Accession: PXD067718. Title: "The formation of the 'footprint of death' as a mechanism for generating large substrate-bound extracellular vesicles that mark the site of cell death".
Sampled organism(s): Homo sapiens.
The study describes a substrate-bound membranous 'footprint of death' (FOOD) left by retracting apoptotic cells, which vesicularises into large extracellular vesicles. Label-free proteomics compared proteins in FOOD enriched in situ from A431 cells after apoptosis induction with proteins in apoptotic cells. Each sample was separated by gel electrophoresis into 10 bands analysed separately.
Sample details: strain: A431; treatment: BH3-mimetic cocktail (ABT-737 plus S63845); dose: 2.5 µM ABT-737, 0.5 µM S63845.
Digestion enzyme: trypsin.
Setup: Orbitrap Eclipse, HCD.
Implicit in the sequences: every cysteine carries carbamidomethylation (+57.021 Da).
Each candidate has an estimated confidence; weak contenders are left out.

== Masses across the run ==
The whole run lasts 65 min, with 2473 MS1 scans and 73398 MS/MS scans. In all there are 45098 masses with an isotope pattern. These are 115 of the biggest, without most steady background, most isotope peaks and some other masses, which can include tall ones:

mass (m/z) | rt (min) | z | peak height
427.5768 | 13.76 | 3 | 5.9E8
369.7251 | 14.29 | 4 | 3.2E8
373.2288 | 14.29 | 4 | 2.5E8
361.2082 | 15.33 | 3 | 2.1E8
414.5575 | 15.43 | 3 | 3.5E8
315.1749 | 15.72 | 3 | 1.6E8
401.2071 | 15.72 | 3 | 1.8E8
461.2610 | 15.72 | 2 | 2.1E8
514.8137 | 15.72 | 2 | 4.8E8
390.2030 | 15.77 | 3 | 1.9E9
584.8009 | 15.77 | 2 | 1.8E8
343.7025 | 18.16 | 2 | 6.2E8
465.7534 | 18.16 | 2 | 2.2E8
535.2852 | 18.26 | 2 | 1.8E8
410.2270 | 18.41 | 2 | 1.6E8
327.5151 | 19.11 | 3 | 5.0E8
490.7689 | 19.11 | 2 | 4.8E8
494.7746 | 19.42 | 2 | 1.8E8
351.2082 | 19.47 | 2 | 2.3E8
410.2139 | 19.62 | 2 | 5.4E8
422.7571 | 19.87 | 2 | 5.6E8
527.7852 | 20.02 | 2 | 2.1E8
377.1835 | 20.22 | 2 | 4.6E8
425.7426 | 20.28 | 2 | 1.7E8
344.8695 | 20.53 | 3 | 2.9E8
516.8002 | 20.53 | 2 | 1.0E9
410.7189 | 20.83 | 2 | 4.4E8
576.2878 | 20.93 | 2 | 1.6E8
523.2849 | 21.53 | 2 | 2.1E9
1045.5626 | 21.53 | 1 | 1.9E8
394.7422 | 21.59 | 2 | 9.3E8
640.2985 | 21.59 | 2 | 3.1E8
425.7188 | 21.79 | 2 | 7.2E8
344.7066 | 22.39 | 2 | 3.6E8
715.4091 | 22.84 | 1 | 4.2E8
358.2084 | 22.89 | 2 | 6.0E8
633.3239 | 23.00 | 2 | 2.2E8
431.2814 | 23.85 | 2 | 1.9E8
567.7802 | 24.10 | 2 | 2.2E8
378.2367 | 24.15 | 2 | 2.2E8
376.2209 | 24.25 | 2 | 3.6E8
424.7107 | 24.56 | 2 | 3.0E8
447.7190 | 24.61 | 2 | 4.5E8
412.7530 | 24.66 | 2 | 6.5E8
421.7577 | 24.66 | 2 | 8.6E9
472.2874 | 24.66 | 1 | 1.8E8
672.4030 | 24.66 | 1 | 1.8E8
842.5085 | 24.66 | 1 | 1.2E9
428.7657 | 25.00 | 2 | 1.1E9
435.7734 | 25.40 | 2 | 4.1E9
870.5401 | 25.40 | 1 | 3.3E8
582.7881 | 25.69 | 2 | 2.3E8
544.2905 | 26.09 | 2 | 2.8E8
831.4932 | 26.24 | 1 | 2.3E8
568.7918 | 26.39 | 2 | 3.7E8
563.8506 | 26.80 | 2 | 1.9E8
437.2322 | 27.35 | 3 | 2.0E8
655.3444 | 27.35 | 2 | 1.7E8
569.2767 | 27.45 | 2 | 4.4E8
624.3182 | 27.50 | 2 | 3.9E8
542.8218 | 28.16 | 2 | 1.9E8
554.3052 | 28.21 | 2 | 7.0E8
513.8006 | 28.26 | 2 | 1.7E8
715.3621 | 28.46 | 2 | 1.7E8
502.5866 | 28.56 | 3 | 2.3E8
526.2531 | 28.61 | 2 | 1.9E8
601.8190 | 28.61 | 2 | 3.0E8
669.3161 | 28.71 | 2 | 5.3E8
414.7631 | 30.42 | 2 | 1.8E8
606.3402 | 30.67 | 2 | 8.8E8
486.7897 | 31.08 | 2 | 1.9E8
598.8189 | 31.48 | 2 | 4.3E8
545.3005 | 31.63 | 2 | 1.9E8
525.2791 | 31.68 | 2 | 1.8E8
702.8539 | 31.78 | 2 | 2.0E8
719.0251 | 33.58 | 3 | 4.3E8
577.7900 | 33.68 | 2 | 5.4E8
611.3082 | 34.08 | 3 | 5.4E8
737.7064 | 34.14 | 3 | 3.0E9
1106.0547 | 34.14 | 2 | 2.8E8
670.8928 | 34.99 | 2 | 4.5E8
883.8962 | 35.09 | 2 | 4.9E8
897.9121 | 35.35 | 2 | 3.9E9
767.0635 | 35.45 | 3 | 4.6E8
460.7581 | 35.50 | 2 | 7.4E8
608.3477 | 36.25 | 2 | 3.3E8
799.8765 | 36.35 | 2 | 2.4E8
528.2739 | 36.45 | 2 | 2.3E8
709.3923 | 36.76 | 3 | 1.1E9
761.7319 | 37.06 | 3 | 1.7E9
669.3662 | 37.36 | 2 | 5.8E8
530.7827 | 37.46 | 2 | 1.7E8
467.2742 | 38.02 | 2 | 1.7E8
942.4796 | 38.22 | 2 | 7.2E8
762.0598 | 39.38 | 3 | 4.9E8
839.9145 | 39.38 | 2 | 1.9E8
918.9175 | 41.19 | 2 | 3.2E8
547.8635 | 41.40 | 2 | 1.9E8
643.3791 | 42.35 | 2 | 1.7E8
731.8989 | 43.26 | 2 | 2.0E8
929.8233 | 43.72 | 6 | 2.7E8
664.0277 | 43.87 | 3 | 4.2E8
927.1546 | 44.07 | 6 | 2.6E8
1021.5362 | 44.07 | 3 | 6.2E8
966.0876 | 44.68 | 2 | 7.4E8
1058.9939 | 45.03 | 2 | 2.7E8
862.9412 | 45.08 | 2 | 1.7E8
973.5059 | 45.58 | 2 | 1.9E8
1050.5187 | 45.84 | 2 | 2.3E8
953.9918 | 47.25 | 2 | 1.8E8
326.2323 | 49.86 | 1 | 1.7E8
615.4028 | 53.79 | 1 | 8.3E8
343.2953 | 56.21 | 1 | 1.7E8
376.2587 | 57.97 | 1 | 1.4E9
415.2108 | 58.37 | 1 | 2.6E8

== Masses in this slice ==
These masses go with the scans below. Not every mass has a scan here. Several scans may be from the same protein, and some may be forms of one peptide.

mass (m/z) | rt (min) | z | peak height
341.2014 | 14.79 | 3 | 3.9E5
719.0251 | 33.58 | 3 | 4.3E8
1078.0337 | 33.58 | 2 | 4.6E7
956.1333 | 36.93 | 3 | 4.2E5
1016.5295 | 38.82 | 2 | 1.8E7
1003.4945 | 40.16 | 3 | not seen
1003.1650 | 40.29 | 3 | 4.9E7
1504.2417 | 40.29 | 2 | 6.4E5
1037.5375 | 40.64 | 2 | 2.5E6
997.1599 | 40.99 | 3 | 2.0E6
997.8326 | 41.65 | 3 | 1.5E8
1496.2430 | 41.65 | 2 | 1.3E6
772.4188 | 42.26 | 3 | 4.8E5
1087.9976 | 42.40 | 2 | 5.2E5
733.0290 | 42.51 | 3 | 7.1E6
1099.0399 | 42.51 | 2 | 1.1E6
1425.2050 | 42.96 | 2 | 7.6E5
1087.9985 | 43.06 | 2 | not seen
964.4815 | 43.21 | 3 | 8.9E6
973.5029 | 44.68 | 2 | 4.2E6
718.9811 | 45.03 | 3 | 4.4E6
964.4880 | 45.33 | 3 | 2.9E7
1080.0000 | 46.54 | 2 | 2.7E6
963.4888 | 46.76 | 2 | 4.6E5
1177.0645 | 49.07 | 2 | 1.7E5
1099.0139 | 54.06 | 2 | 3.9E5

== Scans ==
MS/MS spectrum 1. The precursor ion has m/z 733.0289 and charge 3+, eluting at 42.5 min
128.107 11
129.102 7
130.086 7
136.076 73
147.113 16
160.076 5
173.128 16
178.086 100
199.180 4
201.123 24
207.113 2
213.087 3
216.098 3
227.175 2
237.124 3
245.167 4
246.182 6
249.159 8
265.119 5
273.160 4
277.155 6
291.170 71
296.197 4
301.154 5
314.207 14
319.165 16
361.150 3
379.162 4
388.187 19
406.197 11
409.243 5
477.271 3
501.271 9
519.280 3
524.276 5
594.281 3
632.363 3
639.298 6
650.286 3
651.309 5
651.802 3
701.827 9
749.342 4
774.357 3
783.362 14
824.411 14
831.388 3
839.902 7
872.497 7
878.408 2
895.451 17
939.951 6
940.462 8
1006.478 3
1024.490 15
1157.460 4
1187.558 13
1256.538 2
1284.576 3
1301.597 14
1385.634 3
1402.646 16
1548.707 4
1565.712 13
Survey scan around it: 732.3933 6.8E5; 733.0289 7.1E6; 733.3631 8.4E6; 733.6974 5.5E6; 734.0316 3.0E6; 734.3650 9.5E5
Assigned peaks: y1 at 147.113, y2 at 246.182, y3 at 409.243, y4 at 524.276, y5 at 639.298, y7 at 824.411, y8 at 895.451, y9 at 1024.490, y10 at 1187.558, y10²⁺ at 594.281, y11 at 1301.597, y11²⁺ at 651.309, y12 at 1402.646, y12²⁺ at 701.827, y13 at 1565.712, y13²⁺ at 783.362, y14²⁺ at 839.902, y16²⁺ at 939.951, b2 at 319.165, b3 at 406.197, b4 at 519.280, b5 at 632.363, y1-H2O at 129.102, y1-NH3 at 130.086, y9-H2O at 1006.478, y11-NH3 at 1284.576, y12-NH3 at 1385.634, y13-H2O²⁺ at 774.357, y14-NH3²⁺ at 831.388, b2-H2O at 301.154, b3-H2O at 388.187, b4-H2O at 501.271, a1 at 178.086, a2 at 291.170, int(IS-CO) at 173.128, int(LI-CO) at 199.180, int(IS) at 201.123, int(TN) at 216.098, int(LI) at 227.175, int(YT-CO) at 237.124, int(IY-CO) at 249.159, int(YT) at 265.119, int(IY) at 277.155, int(ISL-H2O) at 296.197, int(ISL) at 314.207, int(YTN-H2O) at 361.150, int(YTN) at 379.162, int(SLIY) at 477.271, immonium Y at 136.076
Possible sequences:
  [+42.0106]-YISLIYTNYEAGKDDYVK: moderate, 80%
  none of these: very weak, 20%
Source protein: Glutathione S-transferase P (GSTP1, P09211), if the peptide is right

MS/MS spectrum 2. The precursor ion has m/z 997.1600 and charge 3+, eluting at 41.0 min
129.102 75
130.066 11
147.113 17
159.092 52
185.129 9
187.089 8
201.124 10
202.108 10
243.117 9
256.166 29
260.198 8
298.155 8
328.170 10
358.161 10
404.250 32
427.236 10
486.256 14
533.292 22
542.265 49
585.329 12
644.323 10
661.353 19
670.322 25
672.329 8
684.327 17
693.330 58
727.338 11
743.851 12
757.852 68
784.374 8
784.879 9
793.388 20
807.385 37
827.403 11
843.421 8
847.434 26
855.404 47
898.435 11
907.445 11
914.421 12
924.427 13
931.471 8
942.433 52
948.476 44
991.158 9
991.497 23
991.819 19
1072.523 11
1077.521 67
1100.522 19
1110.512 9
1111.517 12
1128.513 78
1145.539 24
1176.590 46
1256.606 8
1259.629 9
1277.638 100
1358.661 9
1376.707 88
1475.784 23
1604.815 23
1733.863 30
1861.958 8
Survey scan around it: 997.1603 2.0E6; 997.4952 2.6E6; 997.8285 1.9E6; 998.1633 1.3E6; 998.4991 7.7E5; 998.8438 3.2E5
Assigned peaks: y1 at 147.113, y2 at 260.198, y4 at 404.250, y5 at 533.292, y6 at 661.353, y7 at 847.434, y8 at 948.476, y9 at 1077.521, y10 at 1176.590, y11 at 1277.638, y12 at 1376.707, y13 at 1475.784, y14 at 1604.815, y15 at 1733.863, y16 at 1861.958, b5 at 542.265, b6 at 670.322, b7 at 727.338, b8 at 855.404, b9 at 942.433, b10 at 1128.513, b11 at 1256.606, b12²⁺ at 693.330, b13²⁺ at 757.852, b14²⁺ at 807.385, b16²⁺ at 907.445, y1-H2O at 129.102, y6-NH3 at 644.323, y11-H2O at 1259.629, b2-H2O at 243.117, b4-H2O at 427.236, b9-H2O at 924.427, b10-H2O at 1110.512, b12-H2O²⁺ at 684.327, b16-H2O²⁺ at 898.435, a8 at 827.403, a10 at 1100.522, prec-H2O³⁺ at 991.158, int(LA) at 185.129, int(VT) at 201.124, int(EEV) at 358.161, int(KEEV) at 486.256, immonium W at 159.092, prec-H2O³⁺ iso1 at 991.497, b10-H2O iso1 at 1111.517
Possible sequences:
  M[+15.9949]LLAD[-18.0106]QGQSWKEEVVTVETWQEGSLK: weak, 60%
  none of these: weak, 40%
Source protein: Glutathione S-transferase P (GSTP1, P09211), if the peptide is right

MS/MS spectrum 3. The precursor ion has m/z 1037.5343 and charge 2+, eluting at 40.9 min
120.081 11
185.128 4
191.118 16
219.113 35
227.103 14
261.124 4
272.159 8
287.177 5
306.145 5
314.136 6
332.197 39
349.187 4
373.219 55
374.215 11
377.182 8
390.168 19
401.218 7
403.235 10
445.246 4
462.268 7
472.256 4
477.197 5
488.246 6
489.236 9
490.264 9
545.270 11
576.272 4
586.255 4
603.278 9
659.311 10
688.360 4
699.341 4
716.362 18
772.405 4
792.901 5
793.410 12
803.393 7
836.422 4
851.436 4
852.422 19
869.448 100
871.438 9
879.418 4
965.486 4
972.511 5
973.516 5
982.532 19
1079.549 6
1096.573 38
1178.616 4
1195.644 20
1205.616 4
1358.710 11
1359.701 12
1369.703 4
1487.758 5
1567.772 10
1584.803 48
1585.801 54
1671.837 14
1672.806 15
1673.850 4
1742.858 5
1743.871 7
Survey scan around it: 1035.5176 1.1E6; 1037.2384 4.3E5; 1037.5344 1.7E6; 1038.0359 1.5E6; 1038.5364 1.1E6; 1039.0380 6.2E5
Assigned peaks: none
Possible sequences: no peptide assigned

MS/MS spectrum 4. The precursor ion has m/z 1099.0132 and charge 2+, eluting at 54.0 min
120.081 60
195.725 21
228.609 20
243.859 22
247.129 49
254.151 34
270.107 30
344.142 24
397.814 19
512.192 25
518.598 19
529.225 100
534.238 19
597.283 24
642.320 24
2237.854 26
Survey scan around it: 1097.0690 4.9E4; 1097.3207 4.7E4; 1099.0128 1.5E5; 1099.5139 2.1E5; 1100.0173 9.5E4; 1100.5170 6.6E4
Assigned peaks: y2 at 247.129, y5 at 534.238, b3 at 344.142, b5 at 529.225, b6 at 642.320, b5-NH3 at 512.192, immonium F at 120.081
Possible sequences:
  DLDNAIEAVDEFAFLEGTLD: strong, 90%
Source protein: DNA polymerase epsilon subunit 4 (POLE4, Q9NR33)

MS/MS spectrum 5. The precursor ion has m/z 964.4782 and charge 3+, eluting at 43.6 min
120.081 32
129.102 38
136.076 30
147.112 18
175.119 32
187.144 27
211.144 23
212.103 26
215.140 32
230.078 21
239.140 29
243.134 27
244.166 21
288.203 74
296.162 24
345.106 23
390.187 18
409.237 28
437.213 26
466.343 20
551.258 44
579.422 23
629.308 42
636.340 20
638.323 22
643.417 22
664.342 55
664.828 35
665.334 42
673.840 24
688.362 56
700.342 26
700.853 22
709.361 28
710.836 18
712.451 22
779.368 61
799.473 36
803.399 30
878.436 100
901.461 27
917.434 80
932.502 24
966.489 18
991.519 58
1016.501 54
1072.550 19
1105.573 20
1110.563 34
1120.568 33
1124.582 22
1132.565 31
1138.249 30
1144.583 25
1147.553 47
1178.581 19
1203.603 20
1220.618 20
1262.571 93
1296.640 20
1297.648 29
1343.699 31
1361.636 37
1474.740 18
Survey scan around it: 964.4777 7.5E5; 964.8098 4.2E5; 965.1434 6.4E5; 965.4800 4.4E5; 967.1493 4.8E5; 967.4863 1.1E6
Assigned peaks: y1 at 175.119, y2 at 288.203, y6 at 688.362, y7 at 803.399, y8 at 917.434, y9 at 1016.501, y10 at 1147.553, y11 at 1262.571, y12 at 1361.636, y13 at 1474.740, b11²⁺ at 638.323, b12²⁺ at 673.840, b13²⁺ at 709.361, b2-H2O at 239.140, b3-H2O at 296.162, b4-H2O at 409.237, b11-H2O²⁺ at 629.308, b12-H2O²⁺ at 664.828, b13-H2O²⁺ at 700.342, immonium Y at 136.076, b12-H2O²⁺ iso1 at 665.334
Possible sequences:
  [+42.0106]-TLGLYGKDQQEAALVDMVNDGVEDLR: moderate, 75%
  TLGLYGK[+42.0106]DQQEAALVDMVNDGVEDLR: very weak, 10%
Source protein: Glutathione S-transferase P (GSTP1, P09211)

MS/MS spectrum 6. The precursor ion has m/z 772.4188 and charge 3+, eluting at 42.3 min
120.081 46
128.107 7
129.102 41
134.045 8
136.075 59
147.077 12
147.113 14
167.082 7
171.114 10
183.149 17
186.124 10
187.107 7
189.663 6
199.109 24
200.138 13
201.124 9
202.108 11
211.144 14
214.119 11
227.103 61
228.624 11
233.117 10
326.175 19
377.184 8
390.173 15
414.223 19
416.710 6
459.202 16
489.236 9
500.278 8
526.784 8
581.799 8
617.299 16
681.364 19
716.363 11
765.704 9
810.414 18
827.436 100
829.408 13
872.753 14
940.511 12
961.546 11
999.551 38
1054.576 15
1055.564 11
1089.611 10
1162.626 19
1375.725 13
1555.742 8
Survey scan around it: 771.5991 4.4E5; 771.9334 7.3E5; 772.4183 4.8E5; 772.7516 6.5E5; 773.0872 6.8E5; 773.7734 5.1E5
Assigned peaks: none
Possible sequences: unknown

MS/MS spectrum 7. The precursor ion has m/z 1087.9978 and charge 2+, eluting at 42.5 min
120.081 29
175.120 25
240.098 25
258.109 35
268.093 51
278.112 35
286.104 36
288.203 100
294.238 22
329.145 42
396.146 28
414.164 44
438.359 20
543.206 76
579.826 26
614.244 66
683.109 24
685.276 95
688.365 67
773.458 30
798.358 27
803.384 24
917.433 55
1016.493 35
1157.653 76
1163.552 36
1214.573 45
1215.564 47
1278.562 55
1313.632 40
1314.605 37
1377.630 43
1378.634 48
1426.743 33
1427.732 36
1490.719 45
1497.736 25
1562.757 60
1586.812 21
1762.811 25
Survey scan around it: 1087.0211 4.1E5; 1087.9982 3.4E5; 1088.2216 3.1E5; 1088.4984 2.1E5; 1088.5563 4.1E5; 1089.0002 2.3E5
Assigned peaks: y1 at 175.120, y2 at 288.203, y6 at 688.365, y7 at 803.384, y8 at 917.433, y9 at 1016.493, y10 at 1163.552, y11 at 1278.562, y12 at 1377.630, y13 at 1490.719, b2 at 286.104, b3 at 414.164, b4 at 543.206, b5 at 614.244, b6 at 685.276, b7 at 798.358, y11-CH4SO at 1214.573, y12-CH4SO at 1313.632, b2-H2O at 268.093, b3-H2O at 396.146, a2 at 258.109, int(QEA) at 329.145, y12 iso1 at 1378.634
Possible sequences:
  [+42.0106]-DQQEAALVDM[+15.9949]VNDGVEDLR: strong, 85%
  none of these: very weak, 15%
Source protein: Glutathione S-transferase P (GSTP1, P09211)

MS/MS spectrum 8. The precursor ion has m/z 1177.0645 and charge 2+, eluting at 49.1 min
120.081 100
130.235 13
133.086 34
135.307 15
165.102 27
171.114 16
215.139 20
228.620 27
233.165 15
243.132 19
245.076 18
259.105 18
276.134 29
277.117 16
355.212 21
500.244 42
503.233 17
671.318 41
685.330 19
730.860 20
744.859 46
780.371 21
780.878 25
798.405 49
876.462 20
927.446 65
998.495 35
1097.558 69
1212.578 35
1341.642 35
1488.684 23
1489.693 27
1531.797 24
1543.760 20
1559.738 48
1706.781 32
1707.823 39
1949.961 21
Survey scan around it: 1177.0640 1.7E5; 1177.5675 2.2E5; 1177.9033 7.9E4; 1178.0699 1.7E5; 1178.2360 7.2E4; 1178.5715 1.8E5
Relative to scan 4, this peptide measures about 156.10 Da heavier. Shifted by that mass: scan 4's b3 to 500.244 (b4 here), b5 to 685.330 (b6 here), b6 to 798.405 (b7 here).
Assigned peaks: b4 at 500.244, b6 at 685.330, b7 at 798.405, b8 at 927.446, b9 at 998.495, b10 at 1097.558, b11 at 1212.578, b12 at 1341.642, b12²⁺ at 671.318, b13 at 1488.684, b13²⁺ at 744.859, b14 at 1559.738, b14²⁺ at 780.371, b15 at 1706.781, int(AV) at 171.114, int(TL) at 215.139, int(IE) at 243.132, int(DE) at 245.076, int(EF) at 277.117, immonium F at 120.081, b14²⁺ iso1 at 780.878, b13 iso1 at 1489.693
Possible sequences:
  RDLDNAIEAVDEFAFLEGTLD: very strong, 99%
Source protein: DNA polymerase epsilon subunit 4 (POLE4, Q9NR33)

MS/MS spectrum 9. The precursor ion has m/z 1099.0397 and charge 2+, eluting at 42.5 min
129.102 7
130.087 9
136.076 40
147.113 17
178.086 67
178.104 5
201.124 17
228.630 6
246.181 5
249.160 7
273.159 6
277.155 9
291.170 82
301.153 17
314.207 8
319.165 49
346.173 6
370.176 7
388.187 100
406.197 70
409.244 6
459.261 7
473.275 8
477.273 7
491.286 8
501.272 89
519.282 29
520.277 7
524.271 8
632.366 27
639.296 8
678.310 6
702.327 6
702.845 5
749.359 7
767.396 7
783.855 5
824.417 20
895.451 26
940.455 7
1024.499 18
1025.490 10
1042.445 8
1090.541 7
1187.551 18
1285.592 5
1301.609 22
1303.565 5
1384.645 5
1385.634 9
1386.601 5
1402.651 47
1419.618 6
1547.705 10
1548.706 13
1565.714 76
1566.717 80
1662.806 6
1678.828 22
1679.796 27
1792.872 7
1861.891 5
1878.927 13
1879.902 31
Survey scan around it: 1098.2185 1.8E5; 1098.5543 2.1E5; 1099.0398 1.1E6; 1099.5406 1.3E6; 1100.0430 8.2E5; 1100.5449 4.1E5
Assigned peaks: y1 at 147.113, y2 at 246.181, y3 at 409.244, y4 at 524.271, y5 at 639.296, y6 at 767.396, y7 at 824.417, y8 at 895.451, y9 at 1024.499, y10 at 1187.551, y11 at 1301.609, y12 at 1402.651, y13 at 1565.714, y16 at 1878.927, b2 at 319.165, b3 at 406.197, b4 at 519.282, b5 at 632.366, y1-H2O at 129.102, y1-NH3 at 130.087, y12-H2O at 1384.645, y12-NH3 at 1385.634, y13-H2O at 1547.705, y16-NH3 at 1861.891, b2-H2O at 301.153, b3-H2O at 388.187, b4-H2O at 501.272, b10-NH3 at 1285.592, a1 at 178.086, a2 at 291.170, a4 at 491.286, int(IS) at 201.124, int(IY-CO) at 249.160, int(IY) at 277.155, int(ISL) at 314.207, int(SLIY) at 477.273, immonium Y at 136.076, y13-H2O iso1 at 1548.706, y13 iso1 at 1566.717
Possible sequences:
  [+42.0106]-YISLIYTNYEAGKDDYVK: strong, 85%
  none of these: very weak, 15%
Source protein: Glutathione S-transferase P (GSTP1, P09211)

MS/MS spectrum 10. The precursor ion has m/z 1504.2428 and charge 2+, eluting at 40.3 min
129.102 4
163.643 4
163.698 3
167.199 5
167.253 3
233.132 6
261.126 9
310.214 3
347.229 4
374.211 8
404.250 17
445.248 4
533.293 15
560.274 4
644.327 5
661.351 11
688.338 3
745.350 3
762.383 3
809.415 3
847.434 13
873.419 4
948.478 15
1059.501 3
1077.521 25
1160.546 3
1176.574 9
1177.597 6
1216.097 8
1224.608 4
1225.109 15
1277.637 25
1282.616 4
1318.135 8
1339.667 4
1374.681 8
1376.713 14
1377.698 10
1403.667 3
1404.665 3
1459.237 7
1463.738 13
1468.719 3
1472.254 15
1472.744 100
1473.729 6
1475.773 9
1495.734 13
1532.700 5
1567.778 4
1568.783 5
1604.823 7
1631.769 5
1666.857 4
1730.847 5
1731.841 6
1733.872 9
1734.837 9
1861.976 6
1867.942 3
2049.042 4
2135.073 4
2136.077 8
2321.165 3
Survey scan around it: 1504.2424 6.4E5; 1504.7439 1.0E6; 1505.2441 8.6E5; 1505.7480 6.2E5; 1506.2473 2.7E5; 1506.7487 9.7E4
Assigned peaks: y3 at 347.229, y4 at 404.250, y5 at 533.293, y6 at 661.351, y7 at 847.434, y8 at 948.478, y9 at 1077.521, y10 at 1176.574, y11 at 1277.637, y12 at 1376.713, y13 at 1475.773, y14 at 1604.823, y15 at 1733.872, y16 at 1861.976, y18 at 2135.073, y21²⁺ at 1224.608, b2 at 261.126, b3 at 374.211, b4 at 445.248, b5 at 560.274, b6 at 688.338, b7 at 745.350, b8 at 873.419, b12 at 1403.667, b13 at 1532.700, b14 at 1631.769, b15 at 1730.847, y1-H2O at 129.102, y6-NH3 at 644.327, y9-H2O at 1059.501, y21-NH3²⁺ at 1216.097, b3-CH4SO at 310.214, b8-CH4SO at 809.415, b12-CH4SO at 1339.667, b14-CH4SO at 1567.778, a2 at 233.132, prec-NH3²⁺ at 1495.734, b12 iso1 at 1404.665, b14-CH4SO iso1 at 1568.783, b15 iso1 at 1731.841, y18 iso1 at 2136.077
Possible sequences:
  M[+15.9949]LLADQGQSWKEEVVTVETWQEGSLK: very strong, 99%
Source protein: Glutathione S-transferase P (GSTP1, P09211)

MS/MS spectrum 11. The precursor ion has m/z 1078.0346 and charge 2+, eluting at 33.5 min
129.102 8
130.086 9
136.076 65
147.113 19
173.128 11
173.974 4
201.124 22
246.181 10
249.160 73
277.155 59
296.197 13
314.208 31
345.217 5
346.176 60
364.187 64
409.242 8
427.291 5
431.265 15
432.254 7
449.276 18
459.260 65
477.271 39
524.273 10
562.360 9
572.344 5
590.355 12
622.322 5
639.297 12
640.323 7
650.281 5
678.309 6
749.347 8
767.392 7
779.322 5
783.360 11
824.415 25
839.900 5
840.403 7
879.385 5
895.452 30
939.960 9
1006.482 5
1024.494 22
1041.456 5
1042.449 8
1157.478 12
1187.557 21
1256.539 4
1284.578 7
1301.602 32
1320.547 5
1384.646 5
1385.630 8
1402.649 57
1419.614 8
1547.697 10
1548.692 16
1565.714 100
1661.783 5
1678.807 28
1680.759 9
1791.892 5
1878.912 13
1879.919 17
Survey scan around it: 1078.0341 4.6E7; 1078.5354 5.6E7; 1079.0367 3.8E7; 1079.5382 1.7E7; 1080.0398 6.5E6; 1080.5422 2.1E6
Against scan 9, this peptide measures about 42.01 Da lighter. Recurring here: that scan's y7, y8, y9, y10, y11, y12, y13 and y16. Moved by the same mass: that scan's b2 to 277.155, b3 to 364.187, b4 to 477.271, b5 to 590.355.
Assigned peaks: y1 at 147.113, y2 at 246.181, y3 at 409.242, y4 at 524.273, y5 at 639.297, y6 at 767.392, y7 at 824.415, y8 at 895.452, y9 at 1024.494, y10 at 1187.557, y11 at 1301.602, y12 at 1402.649, y13 at 1565.714, y13²⁺ at 783.360, y14 at 1678.807, y14²⁺ at 839.900, y15 at 1791.892, y16 at 1878.912, y16²⁺ at 939.960, b2 at 277.155, b3 at 364.187, b4 at 477.271, b5 at 590.355, y1-H2O at 129.102, y1-NH3 at 130.086, y9-H2O at 1006.482, y11-NH3 at 1284.578, y12-H2O at 1384.646, y12-NH3 at 1385.630, y13-H2O at 1547.697, y13-NH3 at 1548.692, y14-NH3 at 1661.783, b3-H2O at 346.176, b4-H2O at 459.260, b5-H2O at 572.344, a2 at 249.160, a4 at 449.276, a5 at 562.360, int(IS-CO) at 173.128, int(IS) at 201.124, int(ISL-H2O) at 296.197, int(ISL) at 314.208, int(ISLI) at 427.291, immonium Y at 136.076, y14²⁺ iso1 at 840.403, y16 iso1 at 1879.919
Possible sequences:
  YISLIYTNYEAGKDDYVK: very strong, 99%
Source protein: Glutathione S-transferase P (GSTP1, P09211)

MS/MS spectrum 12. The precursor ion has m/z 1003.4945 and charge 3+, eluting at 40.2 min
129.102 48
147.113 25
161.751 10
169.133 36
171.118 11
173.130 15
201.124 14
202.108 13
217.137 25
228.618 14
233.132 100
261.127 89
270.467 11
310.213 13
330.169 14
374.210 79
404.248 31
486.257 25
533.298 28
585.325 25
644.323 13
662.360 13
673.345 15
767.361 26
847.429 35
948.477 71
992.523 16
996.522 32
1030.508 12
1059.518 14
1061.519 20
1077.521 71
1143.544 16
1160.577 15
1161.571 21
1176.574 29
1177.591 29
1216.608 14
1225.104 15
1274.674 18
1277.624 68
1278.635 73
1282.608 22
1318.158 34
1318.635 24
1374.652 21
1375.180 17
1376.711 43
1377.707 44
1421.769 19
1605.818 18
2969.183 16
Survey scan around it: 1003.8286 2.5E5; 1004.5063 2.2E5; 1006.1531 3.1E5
Against scan 10, this peptide measures about 0.99 Da heavier. Recurring here: that scan's y4, y5, y7, y8, y9, y10, y11 and y12. Moved by the same mass, divided by the ion's charge: that scan's y21²⁺ to 1225.104.
Assigned peaks: y1 at 147.113, y4 at 404.248, y5 at 533.298, y7 at 847.429, y8 at 948.477, y9 at 1077.521, y10 at 1176.574, y11 at 1277.624, y12 at 1376.711, y20²⁺ at 1160.577, y21²⁺ at 1225.104, y22²⁺ at 1282.608, y24²⁺ at 1374.652, b2 at 261.127, b3 at 374.210, b13²⁺ at 767.361, y1-H2O at 129.102, y6-NH3 at 644.323, y9-H2O at 1059.518, y21-NH3²⁺ at 1216.608, b3-CH4SO at 310.213, a2 at 233.132, int(VT-CO) at 173.130, int(VT) at 201.124, int(TVE) at 330.169, int(KEEV) at 486.257, y11 iso1 at 1278.635, y12 iso1 at 1377.707
Possible sequences:
  M[+15.9949]LLADQ[+0.9840]GQSWKEEVVTVETWQEGSLK: moderate, 80%
  M[+15.9949]LLADQGQSWKEEVVTVETWQEGSLK with an M+1 precursor: very weak, 15%
Source protein: Glutathione S-transferase P (GSTP1, P09211)

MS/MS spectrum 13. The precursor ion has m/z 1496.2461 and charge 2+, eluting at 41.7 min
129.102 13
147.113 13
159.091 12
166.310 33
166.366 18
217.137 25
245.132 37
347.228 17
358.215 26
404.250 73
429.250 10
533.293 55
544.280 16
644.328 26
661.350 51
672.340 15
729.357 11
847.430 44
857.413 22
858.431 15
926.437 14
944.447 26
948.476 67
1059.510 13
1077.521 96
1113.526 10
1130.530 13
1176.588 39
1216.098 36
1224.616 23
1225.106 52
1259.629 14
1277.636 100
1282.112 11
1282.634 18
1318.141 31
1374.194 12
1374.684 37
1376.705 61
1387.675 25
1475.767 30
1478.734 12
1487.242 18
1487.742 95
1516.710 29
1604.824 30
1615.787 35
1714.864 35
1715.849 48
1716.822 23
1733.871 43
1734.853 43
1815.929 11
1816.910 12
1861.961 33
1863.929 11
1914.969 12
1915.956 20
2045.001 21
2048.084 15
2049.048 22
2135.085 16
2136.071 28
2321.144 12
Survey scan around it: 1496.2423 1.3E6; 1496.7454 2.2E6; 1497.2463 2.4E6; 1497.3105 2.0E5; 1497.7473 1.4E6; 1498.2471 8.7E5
Compared with scan 10, the neutral mass is about 15.99 Da lighter. Recurring here: scan 10's y11, y12, y13, y14, y15, y16, y18 and y21²⁺. Shifted by that mass: that scan's b2 to 245.132, b3 to 358.215, b4 to 429.250, b5 to 544.280, b6 to 672.340.
Assigned peaks: y1 at 147.113, y3 at 347.228, y4 at 404.250, y5 at 533.293, y6 at 661.350, y7 at 847.430, y8 at 948.476, y9 at 1077.521, y10 at 1176.588, y11 at 1277.636, y12 at 1376.705, y13 at 1475.767, y14 at 1604.824, y15 at 1733.871, y16 at 1861.961, y18 at 2135.085, y21²⁺ at 1224.616, y22²⁺ at 1282.112, y24²⁺ at 1374.194, b2 at 245.132, b3 at 358.215, b4 at 429.250, b5 at 544.280, b6 at 672.340, b7 at 729.357, b8 at 857.413, b9 at 944.447, b10 at 1130.530, b12 at 1387.675, b13 at 1516.710, b14 at 1615.787, b15 at 1714.864, b16 at 1815.929, b17 at 1914.969, y1-H2O at 129.102, y6-NH3 at 644.328, y9-H2O at 1059.510, y11-H2O at 1259.629, y15-H2O at 1715.849, y15-NH3 at 1716.822, y15-H2O²⁺ at 858.431, y21-NH3²⁺ at 1216.098, b9-H2O at 926.437, a2 at 217.137, prec-H2O²⁺ at 1487.242, prec-NH3²⁺ at 1487.742, immonium W at 159.091, y24²⁺ iso1 at 1374.684, b17 iso1 at 1915.956, y18 iso1 at 2136.071
Possible sequences:
  MLLADQGQSWKEEVVTVETWQEGSLK: very strong, 99%
Source protein: Glutathione S-transferase P (GSTP1, P09211)

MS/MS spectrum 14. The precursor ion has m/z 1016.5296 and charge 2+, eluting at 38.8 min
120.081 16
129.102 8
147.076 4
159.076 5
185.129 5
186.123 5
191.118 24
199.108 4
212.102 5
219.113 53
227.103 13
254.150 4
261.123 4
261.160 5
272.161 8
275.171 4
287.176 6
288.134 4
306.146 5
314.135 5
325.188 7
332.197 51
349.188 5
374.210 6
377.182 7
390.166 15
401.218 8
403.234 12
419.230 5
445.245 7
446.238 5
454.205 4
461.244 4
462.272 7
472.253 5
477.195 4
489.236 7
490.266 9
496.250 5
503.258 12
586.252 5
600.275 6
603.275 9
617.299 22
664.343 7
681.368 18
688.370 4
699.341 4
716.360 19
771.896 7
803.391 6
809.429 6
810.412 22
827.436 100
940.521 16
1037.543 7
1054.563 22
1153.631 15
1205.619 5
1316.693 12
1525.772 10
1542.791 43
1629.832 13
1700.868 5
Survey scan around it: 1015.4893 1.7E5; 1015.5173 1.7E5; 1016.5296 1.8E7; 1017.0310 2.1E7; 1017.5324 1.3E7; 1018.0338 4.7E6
Assigned peaks: y1 at 147.076, y2 at 275.171, y4 at 446.238, y5 at 503.258, y6 at 617.299, y8 at 827.436, y9 at 940.521, y10 at 1054.563, y11 at 1153.631, y12 at 1316.693, y14 at 1542.791, y14²⁺ at 771.896, y15 at 1629.832, b2 at 219.113, b3 at 332.197, b4 at 403.234, b5 at 490.266, b7 at 716.360, b11 at 1205.619, b16 at 1700.868, y6-NH3 at 600.275, y8-NH3 at 810.412, y10-NH3 at 1037.543, y14-NH3 at 1525.772, b5-H2O at 472.253, a2 at 191.118, a5 at 462.272, a7 at 688.370, int(AS) at 159.076, int(LA) at 185.129, int(GK) at 186.123, int(PE-CO) at 199.108, int(PE) at 227.103, int(LAS-H2O) at 254.150, int(FL) at 261.160, int(LAS) at 272.161, int(SPE) at 314.135, int(NLP) at 325.188, int(YVN) at 377.182, int(PEY) at 390.166, int(FLAS) at 419.230, int(SPEY) at 477.195, int(PEYV) at 489.236, int(PINGN) at 496.250, int(PEYVN) at 603.275, immonium F at 120.081
Possible sequences:
  AFLASPEYVNLPINGNGKQ: very strong, 99%
Source protein: Glutathione S-transferase P (GSTP1, P09211)

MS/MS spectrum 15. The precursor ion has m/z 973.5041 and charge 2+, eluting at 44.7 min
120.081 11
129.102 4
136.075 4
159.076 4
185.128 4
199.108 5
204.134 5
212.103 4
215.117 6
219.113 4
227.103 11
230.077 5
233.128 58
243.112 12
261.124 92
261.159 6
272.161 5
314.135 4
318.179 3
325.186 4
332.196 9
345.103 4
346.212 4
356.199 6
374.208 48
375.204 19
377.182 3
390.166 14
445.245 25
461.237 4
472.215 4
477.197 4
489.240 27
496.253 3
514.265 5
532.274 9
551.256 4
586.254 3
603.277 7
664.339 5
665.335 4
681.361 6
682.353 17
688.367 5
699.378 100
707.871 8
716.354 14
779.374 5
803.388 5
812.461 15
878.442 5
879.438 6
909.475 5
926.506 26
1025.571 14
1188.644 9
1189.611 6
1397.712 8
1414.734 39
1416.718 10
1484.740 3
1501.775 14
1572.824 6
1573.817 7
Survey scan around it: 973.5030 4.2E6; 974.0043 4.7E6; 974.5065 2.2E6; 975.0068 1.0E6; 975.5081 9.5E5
Assigned peaks: y2 at 204.134, y3 at 318.179, y4 at 375.204, y5 at 489.240, y7 at 699.378, y8 at 812.461, y9 at 926.506, y10 at 1025.571, y11 at 1188.644, y13 at 1414.734, y13²⁺ at 707.871, y14 at 1501.775, y15 at 1572.824, b2 at 261.124, b3 at 374.208, b4 at 445.245, b5 at 532.274, y1-H2O at 129.102, y5-NH3 at 472.215, y7-NH3 at 682.353, y9-NH3 at 909.475, y13-NH3 at 1397.712, y14-NH3 at 1484.740, b2-H2O at 243.112, b3-H2O at 356.199, b5-H2O at 514.265, a2 at 233.128, a3 at 346.212, int(AS) at 159.076, int(LA) at 185.128, int(PE-CO) at 199.108, int(PE) at 227.103, int(FL) at 261.159, int(LAS) at 272.161, int(SPE) at 314.135, int(NLP) at 325.186, int(FLA) at 332.196, int(YVN) at 377.182, int(PEY) at 390.166, int(SPEY) at 477.197, int(PINGN) at 496.253, int(PEYVN) at 603.277, immonium F at 120.081, immonium Y at 136.075, y15 iso1 at 1573.817
Possible sequences:
  [+42.0106]-AFLASPEYVNLPINGNGK: strong, 85%
  none of these: very weak, 15%
Source protein: Glutathione S-transferase P (GSTP1, P09211)

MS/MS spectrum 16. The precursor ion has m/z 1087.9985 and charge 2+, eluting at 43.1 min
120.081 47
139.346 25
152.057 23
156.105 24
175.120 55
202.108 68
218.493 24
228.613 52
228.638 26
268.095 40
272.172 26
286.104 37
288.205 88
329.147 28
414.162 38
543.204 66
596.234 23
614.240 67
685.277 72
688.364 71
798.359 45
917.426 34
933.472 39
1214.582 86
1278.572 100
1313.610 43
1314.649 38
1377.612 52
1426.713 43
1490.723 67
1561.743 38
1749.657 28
The same precursor as scan 7. Recurring here: that scan's b7, y1, y2, y6, y8, y11, y12 and y13.
Assigned peaks: y1 at 175.120, y2 at 288.205, y6 at 688.364, y8 at 917.426, y11 at 1278.572, y12 at 1377.612, y13 at 1490.723, y14 at 1561.743, b2 at 286.104, b3 at 414.162, b4 at 543.204, b5 at 614.240, b6 at 685.277, b7 at 798.359, y13-CH4SO at 1426.713, b2-H2O at 268.095, b5-H2O at 596.234, int(QEA) at 329.147
Possible sequences:
  [+42.0106]-DQQEAALVDM[+15.9949]VNDGVEDLR: strong, 90%
Source protein: Glutathione S-transferase P (GSTP1, P09211)

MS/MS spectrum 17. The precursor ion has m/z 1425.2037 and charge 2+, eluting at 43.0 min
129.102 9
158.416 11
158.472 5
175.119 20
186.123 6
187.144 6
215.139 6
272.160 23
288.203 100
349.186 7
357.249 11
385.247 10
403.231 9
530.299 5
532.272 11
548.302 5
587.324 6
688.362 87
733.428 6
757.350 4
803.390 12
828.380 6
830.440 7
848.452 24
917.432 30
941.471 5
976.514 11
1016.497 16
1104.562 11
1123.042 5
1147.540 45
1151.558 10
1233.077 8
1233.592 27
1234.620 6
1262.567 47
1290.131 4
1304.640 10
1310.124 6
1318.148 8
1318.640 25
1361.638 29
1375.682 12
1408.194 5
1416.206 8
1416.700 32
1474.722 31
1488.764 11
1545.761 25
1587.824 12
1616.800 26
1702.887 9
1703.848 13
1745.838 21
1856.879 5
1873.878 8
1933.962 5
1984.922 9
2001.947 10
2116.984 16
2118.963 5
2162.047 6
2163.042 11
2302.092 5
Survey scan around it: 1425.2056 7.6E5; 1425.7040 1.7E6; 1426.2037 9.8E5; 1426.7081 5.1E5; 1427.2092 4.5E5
Against scan 16, this peptide measures about 674.41 Da heavier. The peaks in common include scan 16's y1, y2, y6 and y8.
Assigned peaks: y1 at 175.119, y2 at 288.203, y3 at 403.231, y4 at 532.272, y6 at 688.362, y7 at 803.390, y8 at 917.432, y9 at 1016.497, y10 at 1147.540, y11 at 1262.567, y12 at 1361.638, y13 at 1474.722, y14 at 1545.761, y15 at 1616.800, y16 at 1745.838, y17 at 1873.878, y18 at 2001.947, y19 at 2116.984, y20²⁺ at 1123.042, y21 at 2302.092, y21²⁺ at 1151.558, y22²⁺ at 1233.077, y24²⁺ at 1318.148, b2 at 215.139, b3 at 272.160, b4 at 385.247, b5 at 548.302, b7 at 733.428, b8 at 848.452, b9 at 976.514, b10 at 1104.562, b11 at 1233.592, b12 at 1304.640, b13 at 1375.682, b14 at 1488.764, b15 at 1587.824, b16 at 1702.887, b20 at 2162.047, y17-NH3 at 1856.879, y18-NH3 at 1984.922, b5-H2O at 530.299, b6-H2O at 587.324, b8-H2O at 830.440, a2 at 187.144, a4 at 357.249, prec-H2O²⁺ at 1416.206, prec-NH3²⁺ at 1416.700, int(GK) at 186.123, int(YGK) at 349.186, b20 iso1 at 2163.042
Possible sequences:
  TLGLYGKDQQEAALVDMVNDGVEDLR: very strong, 99%
Source protein: Glutathione S-transferase P (GSTP1, P09211)

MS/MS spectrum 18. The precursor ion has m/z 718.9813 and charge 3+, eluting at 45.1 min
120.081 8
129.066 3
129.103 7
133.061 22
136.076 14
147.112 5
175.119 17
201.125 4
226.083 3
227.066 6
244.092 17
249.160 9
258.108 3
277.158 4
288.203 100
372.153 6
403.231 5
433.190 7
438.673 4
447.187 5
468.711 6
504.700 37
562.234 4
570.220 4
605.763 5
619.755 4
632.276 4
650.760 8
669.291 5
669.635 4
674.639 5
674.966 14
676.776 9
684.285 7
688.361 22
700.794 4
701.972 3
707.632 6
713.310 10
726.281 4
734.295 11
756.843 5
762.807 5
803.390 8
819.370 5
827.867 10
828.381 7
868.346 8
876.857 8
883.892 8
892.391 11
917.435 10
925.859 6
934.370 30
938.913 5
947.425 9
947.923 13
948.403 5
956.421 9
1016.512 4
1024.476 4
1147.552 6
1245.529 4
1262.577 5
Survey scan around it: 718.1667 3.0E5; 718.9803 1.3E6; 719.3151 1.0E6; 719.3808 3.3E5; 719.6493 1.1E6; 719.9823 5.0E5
Against scan 17, this peptide measures about 694.47 Da lighter. The peaks in common include that scan's y1, y2, y3, y6, y7, y8, y9 and y10.
Assigned peaks: y1 at 175.119, y2 at 288.203, y3 at 403.231, y6 at 688.361, y7 at 803.390, y8 at 917.435, y9 at 1016.512, y10 at 1147.552, y11²⁺ at 650.760, y13²⁺ at 756.843, y15²⁺ at 827.867, y16²⁺ at 892.391, y17²⁺ at 956.421, b2 at 244.092, b3 at 372.153, y15-NH3²⁺ at 819.370, y16-NH3²⁺ at 883.892, y17-H2O²⁺ at 947.425, y17-NH3²⁺ at 947.923, b2-H2O at 226.083, b2-NH3 at 227.066, prec-NH3³⁺ at 713.310, int(QE) at 258.108
Possible sequences:
  DQQEAALVDMVNDGVEDLR with a calcium ion in place of two protons (+37.947 Da); the site is not settled: strong, 90%
Source protein: Glutathione S-transferase P (GSTP1, P09211)

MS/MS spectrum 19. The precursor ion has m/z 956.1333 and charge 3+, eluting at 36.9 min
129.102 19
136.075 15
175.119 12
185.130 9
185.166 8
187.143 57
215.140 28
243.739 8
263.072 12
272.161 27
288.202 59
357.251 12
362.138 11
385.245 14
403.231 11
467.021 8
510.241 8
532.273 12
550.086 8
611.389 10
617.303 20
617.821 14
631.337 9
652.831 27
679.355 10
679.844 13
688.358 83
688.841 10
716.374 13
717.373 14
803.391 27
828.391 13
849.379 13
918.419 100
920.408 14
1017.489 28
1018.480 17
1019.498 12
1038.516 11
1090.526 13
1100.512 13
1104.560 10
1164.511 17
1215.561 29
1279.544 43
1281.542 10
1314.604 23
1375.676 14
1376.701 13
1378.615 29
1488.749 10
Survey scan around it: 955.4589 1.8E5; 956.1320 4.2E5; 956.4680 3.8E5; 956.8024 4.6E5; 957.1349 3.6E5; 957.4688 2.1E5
Against scan 17, this peptide measures about 16.99 Da heavier. Shared peaks include that scan's b13, b14, y1, y2, y3, y4, y6 and y7. Moved by the same mass: scan 17's y10 to 1164.511, y11 to 1279.544, y12 to 1378.615.
Assigned peaks: y1 at 175.119, y2 at 288.202, y3 at 403.231, y4 at 532.273, y5 at 631.337, y6 at 688.358, y7 at 803.391, y8 at 918.419, y9 at 1017.489, y10 at 1164.511, y11 at 1279.544, y12 at 1378.615, b2 at 215.140, b3 at 272.161, b4 at 385.245, b10 at 1104.560, b11²⁺ at 617.303, b12²⁺ at 652.831, b13 at 1375.676, b14 at 1488.749, b13-NH3²⁺ at 679.844, a2 at 187.143, a4 at 357.251, int(AL) at 185.130, int(DM[+15.9949]) at 263.072, int(VDM[+15.9949]) at 362.138, immonium Y at 136.075
Possible sequences:
  TLGLYGKDQQEAALVDM[+15.9949]VN[+0.9840]DGVEDLR: very strong, 99%
Source protein: Glutathione S-transferase P (GSTP1, P09211)

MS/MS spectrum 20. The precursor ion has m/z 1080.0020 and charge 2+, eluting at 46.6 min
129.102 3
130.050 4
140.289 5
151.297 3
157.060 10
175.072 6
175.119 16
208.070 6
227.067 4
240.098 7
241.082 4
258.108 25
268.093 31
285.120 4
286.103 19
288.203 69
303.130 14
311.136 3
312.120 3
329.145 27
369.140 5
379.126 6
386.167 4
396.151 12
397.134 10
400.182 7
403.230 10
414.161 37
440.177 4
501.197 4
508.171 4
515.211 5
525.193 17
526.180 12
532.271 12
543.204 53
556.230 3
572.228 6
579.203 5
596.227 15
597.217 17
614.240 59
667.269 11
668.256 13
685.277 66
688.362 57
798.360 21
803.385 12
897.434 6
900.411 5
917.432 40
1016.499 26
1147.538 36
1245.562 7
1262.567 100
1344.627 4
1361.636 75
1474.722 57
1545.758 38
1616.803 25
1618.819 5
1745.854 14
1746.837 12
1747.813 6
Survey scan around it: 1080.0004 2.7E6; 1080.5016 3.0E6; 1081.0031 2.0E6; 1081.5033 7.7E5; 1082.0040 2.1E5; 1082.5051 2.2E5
Assigned peaks: y1 at 175.119, y2 at 288.203, y3 at 403.230, y4 at 532.271, y6 at 688.362, y7 at 803.385, y8 at 917.432, y9 at 1016.499, y10 at 1147.538, y11 at 1262.567, y12 at 1361.636, y13 at 1474.722, y14 at 1545.758, y15 at 1616.803, b2 at 286.103, b3 at 414.161, b4 at 543.204, b5 at 614.240, b6 at 685.277, b7 at 798.360, b8 at 897.434, y8-NH3 at 900.411, b2-H2O at 268.093, b3-H2O at 396.151, b3-NH3 at 397.134, b4-H2O at 525.193, b4-NH3 at 526.180, b5-H2O at 596.227, b5-NH3 at 597.217, b6-H2O at 667.269, b6-NH3 at 668.256, a1 at 130.050, a2 at 258.108, a3 at 386.167, a4 at 515.211, int(QEA-H2O) at 311.136, int(QEA) at 329.145, int(QEAA) at 400.182
Possible sequences:
  [+42.0106]-DQQEAALVDMVNDGVEDLR: very weak, 35%
  none of these: moderate, 65%
Source protein: Glutathione S-transferase P (GSTP1, P09211), if the peptide is right

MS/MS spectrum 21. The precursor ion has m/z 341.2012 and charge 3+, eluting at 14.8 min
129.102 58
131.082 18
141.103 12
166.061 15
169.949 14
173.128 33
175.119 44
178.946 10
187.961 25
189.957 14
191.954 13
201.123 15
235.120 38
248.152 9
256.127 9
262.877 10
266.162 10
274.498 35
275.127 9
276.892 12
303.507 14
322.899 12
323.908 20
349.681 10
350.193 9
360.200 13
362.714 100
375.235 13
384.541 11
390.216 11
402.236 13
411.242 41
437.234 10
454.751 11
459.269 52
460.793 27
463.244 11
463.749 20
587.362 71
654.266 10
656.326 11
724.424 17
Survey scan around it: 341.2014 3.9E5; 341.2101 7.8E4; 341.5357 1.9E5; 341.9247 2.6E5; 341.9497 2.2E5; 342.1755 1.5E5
Assigned peaks: y1 at 175.119, y3 at 360.200, y4 at 459.269, y5 at 587.362, y6 at 724.424, y6²⁺ at 362.714, y7²⁺ at 411.242, y7³⁺ at 274.498, y8²⁺ at 454.751, y8³⁺ at 303.507, b2 at 201.123, a2 at 173.128, int(PH) at 235.120, int(HK) at 266.162
Possible sequences:
  LSPHKVQGR: very strong, 99%
Source protein: Immortalization up-regulated protein (IMUP, Q9GZP8)

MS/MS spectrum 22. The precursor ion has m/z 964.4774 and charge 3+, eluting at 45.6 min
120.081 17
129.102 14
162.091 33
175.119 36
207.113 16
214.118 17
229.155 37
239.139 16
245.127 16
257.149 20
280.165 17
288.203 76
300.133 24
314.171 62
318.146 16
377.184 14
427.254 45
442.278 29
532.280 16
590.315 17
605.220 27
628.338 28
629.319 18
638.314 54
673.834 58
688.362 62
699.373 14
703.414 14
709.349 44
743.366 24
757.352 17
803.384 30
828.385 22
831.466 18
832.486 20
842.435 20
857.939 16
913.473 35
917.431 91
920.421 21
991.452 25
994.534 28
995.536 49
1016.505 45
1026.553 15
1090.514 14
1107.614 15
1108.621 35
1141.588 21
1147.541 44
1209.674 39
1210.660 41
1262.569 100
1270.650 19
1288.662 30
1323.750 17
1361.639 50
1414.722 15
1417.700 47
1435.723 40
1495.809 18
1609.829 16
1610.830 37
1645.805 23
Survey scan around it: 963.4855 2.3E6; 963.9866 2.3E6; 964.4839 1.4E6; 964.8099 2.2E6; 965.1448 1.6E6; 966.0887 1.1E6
Against scan 17, the neutral mass is about 42.02 Da heavier. Recurring here: that scan's y2, y6, y7, y8, y9, y10, y11 and y12. Moved by the same mass: that scan's b2 to 257.149, b3 to 314.171, b4 to 427.254, b5 to 590.315, b13 to 1417.700.
Assigned peaks: y1 at 175.119, y2 at 288.203, y6 at 688.362, y7 at 803.384, y8 at 917.431, y9 at 1016.505, y10 at 1147.541, y11 at 1262.569, y12 at 1361.639, b2 at 257.149, b3 at 314.171, b4 at 427.254, b5 at 590.315, b11²⁺ at 638.314, b12²⁺ at 673.834, b13 at 1417.700, b13²⁺ at 709.349, b2-H2O at 239.139, a2 at 229.155, int(VN) at 214.118
Possible sequences:
  [+42.0106]-TLGLYGKDQQEAALVDMVNDGVEDLR: strong, 90%
Source protein: Glutathione S-transferase P (GSTP1, P09211)

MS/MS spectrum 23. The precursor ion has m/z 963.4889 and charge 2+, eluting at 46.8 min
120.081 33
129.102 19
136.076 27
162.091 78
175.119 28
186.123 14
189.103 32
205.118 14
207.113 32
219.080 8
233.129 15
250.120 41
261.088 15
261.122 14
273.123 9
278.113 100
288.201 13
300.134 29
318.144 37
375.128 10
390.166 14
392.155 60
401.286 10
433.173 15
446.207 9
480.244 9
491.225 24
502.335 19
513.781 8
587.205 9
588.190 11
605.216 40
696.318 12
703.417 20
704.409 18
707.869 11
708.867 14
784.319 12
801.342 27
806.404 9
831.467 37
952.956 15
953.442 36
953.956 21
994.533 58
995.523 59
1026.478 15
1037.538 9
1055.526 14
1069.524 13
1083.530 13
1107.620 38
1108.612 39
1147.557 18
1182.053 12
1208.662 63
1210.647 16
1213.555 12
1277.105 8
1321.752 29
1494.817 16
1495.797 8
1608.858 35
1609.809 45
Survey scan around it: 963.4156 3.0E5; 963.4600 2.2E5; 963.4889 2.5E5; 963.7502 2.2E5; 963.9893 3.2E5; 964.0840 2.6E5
Assigned peaks: y1 at 175.119, y2 at 288.201, y3 at 401.286, y4 at 502.335, y6 at 703.417, y7 at 831.467, y8 at 994.533, y9 at 1107.620, y10 at 1208.662, y11 at 1321.752, b2 at 318.144, b3 at 433.173, b5 at 605.216, b2-H2O at 300.134, b5-H2O at 587.205, b5-NH3 at 588.190, b7-H2O at 801.342, a1 at 162.091, immonium F at 120.081, immonium Y at 136.076
Possible sequences:
  [+42.0106]-FQDGDLTLYQSNTILR: strong, 85%
  none of these: very weak, 15%
Source protein: Glutathione S-transferase P (GSTP1, P09211)

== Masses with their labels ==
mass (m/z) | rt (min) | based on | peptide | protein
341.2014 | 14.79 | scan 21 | LSPHKVQGR | IMUP
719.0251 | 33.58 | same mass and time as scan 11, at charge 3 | YISLIYTNYEAGKDDYVK | GSTP1
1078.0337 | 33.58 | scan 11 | YISLIYTNYEAGKDDYVK | GSTP1
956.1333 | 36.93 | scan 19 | TLGLYGKDQQEAALVDM[+15.9949]VN[+0.9840]DGVEDLR | GSTP1
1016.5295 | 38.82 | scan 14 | AFLASPEYVNLPINGNGKQ | GSTP1
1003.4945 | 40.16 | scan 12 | M[+15.9949]LLADQ[+0.9840]GQSWKEEVVTVETWQEGSLK (uncertain) | GSTP1
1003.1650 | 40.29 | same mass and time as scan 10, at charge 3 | M[+15.9949]LLADQGQSWKEEVVTVETWQEGSLK | GSTP1
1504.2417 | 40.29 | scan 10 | M[+15.9949]LLADQGQSWKEEVVTVETWQEGSLK | GSTP1
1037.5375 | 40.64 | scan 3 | unassigned | -
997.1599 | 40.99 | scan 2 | M[+15.9949]LLAD[-18.0106]QGQSWKEEVVTVETWQEGSLK (uncertain) | GSTP1, if the peptide is right
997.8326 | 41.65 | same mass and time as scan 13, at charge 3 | MLLADQGQSWKEEVVTVETWQEGSLK | GSTP1
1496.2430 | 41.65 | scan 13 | MLLADQGQSWKEEVVTVETWQEGSLK | GSTP1
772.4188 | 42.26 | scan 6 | unassigned | -
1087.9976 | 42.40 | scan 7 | [+42.0106]-DQQEAALVDM[+15.9949]VNDGVEDLR | GSTP1
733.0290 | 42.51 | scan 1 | [+42.0106]-YISLIYTNYEAGKDDYVK (uncertain) | GSTP1, if the peptide is right
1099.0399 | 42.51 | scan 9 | [+42.0106]-YISLIYTNYEAGKDDYVK | GSTP1
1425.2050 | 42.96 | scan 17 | TLGLYGKDQQEAALVDMVNDGVEDLR | GSTP1
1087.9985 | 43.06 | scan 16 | [+42.0106]-DQQEAALVDM[+15.9949]VNDGVEDLR | GSTP1
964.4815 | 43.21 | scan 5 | [+42.0106]-TLGLYGKDQQEAALVDMVNDGVEDLR (site uncertain) | GSTP1
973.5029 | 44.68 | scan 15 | [+42.0106]-AFLASPEYVNLPINGNGK | GSTP1
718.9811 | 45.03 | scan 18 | DQQEAALVDMVNDGVEDLR with a calcium ion in place of two protons (+37.947 Da) (unlocalised) | GSTP1
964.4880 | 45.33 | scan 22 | [+42.0106]-TLGLYGKDQQEAALVDMVNDGVEDLR | GSTP1
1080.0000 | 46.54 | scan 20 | [+42.0106]-DQQEAALVDMVNDGVEDLR (only a guess) | GSTP1, if the peptide is right
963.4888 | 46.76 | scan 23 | [+42.0106]-FQDGDLTLYQSNTILR | GSTP1
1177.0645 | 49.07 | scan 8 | RDLDNAIEAVDEFAFLEGTLD | POLE4
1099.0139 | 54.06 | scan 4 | DLDNAIEAVDEFAFLEGTLD | POLE4

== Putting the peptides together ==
- Scans 4 and 8: 2 peptides of DNA polymerase epsilon subunit 4 (POLE4, Q9NR33). These scans cover residues 97-117 of its 117 residues.
- Scans 5, 7, 9, 10, 11, 12, 13, 14, 15, 16, 17, 18, 19, 22 and 23: 7 peptides of Glutathione S-transferase P (GSTP1, P09211). These scans cover residues 20-45, 56-71, 76-101, 104-121 and 192-210 of its 210 residues. Scans 1, 2 and 20 may belong here too.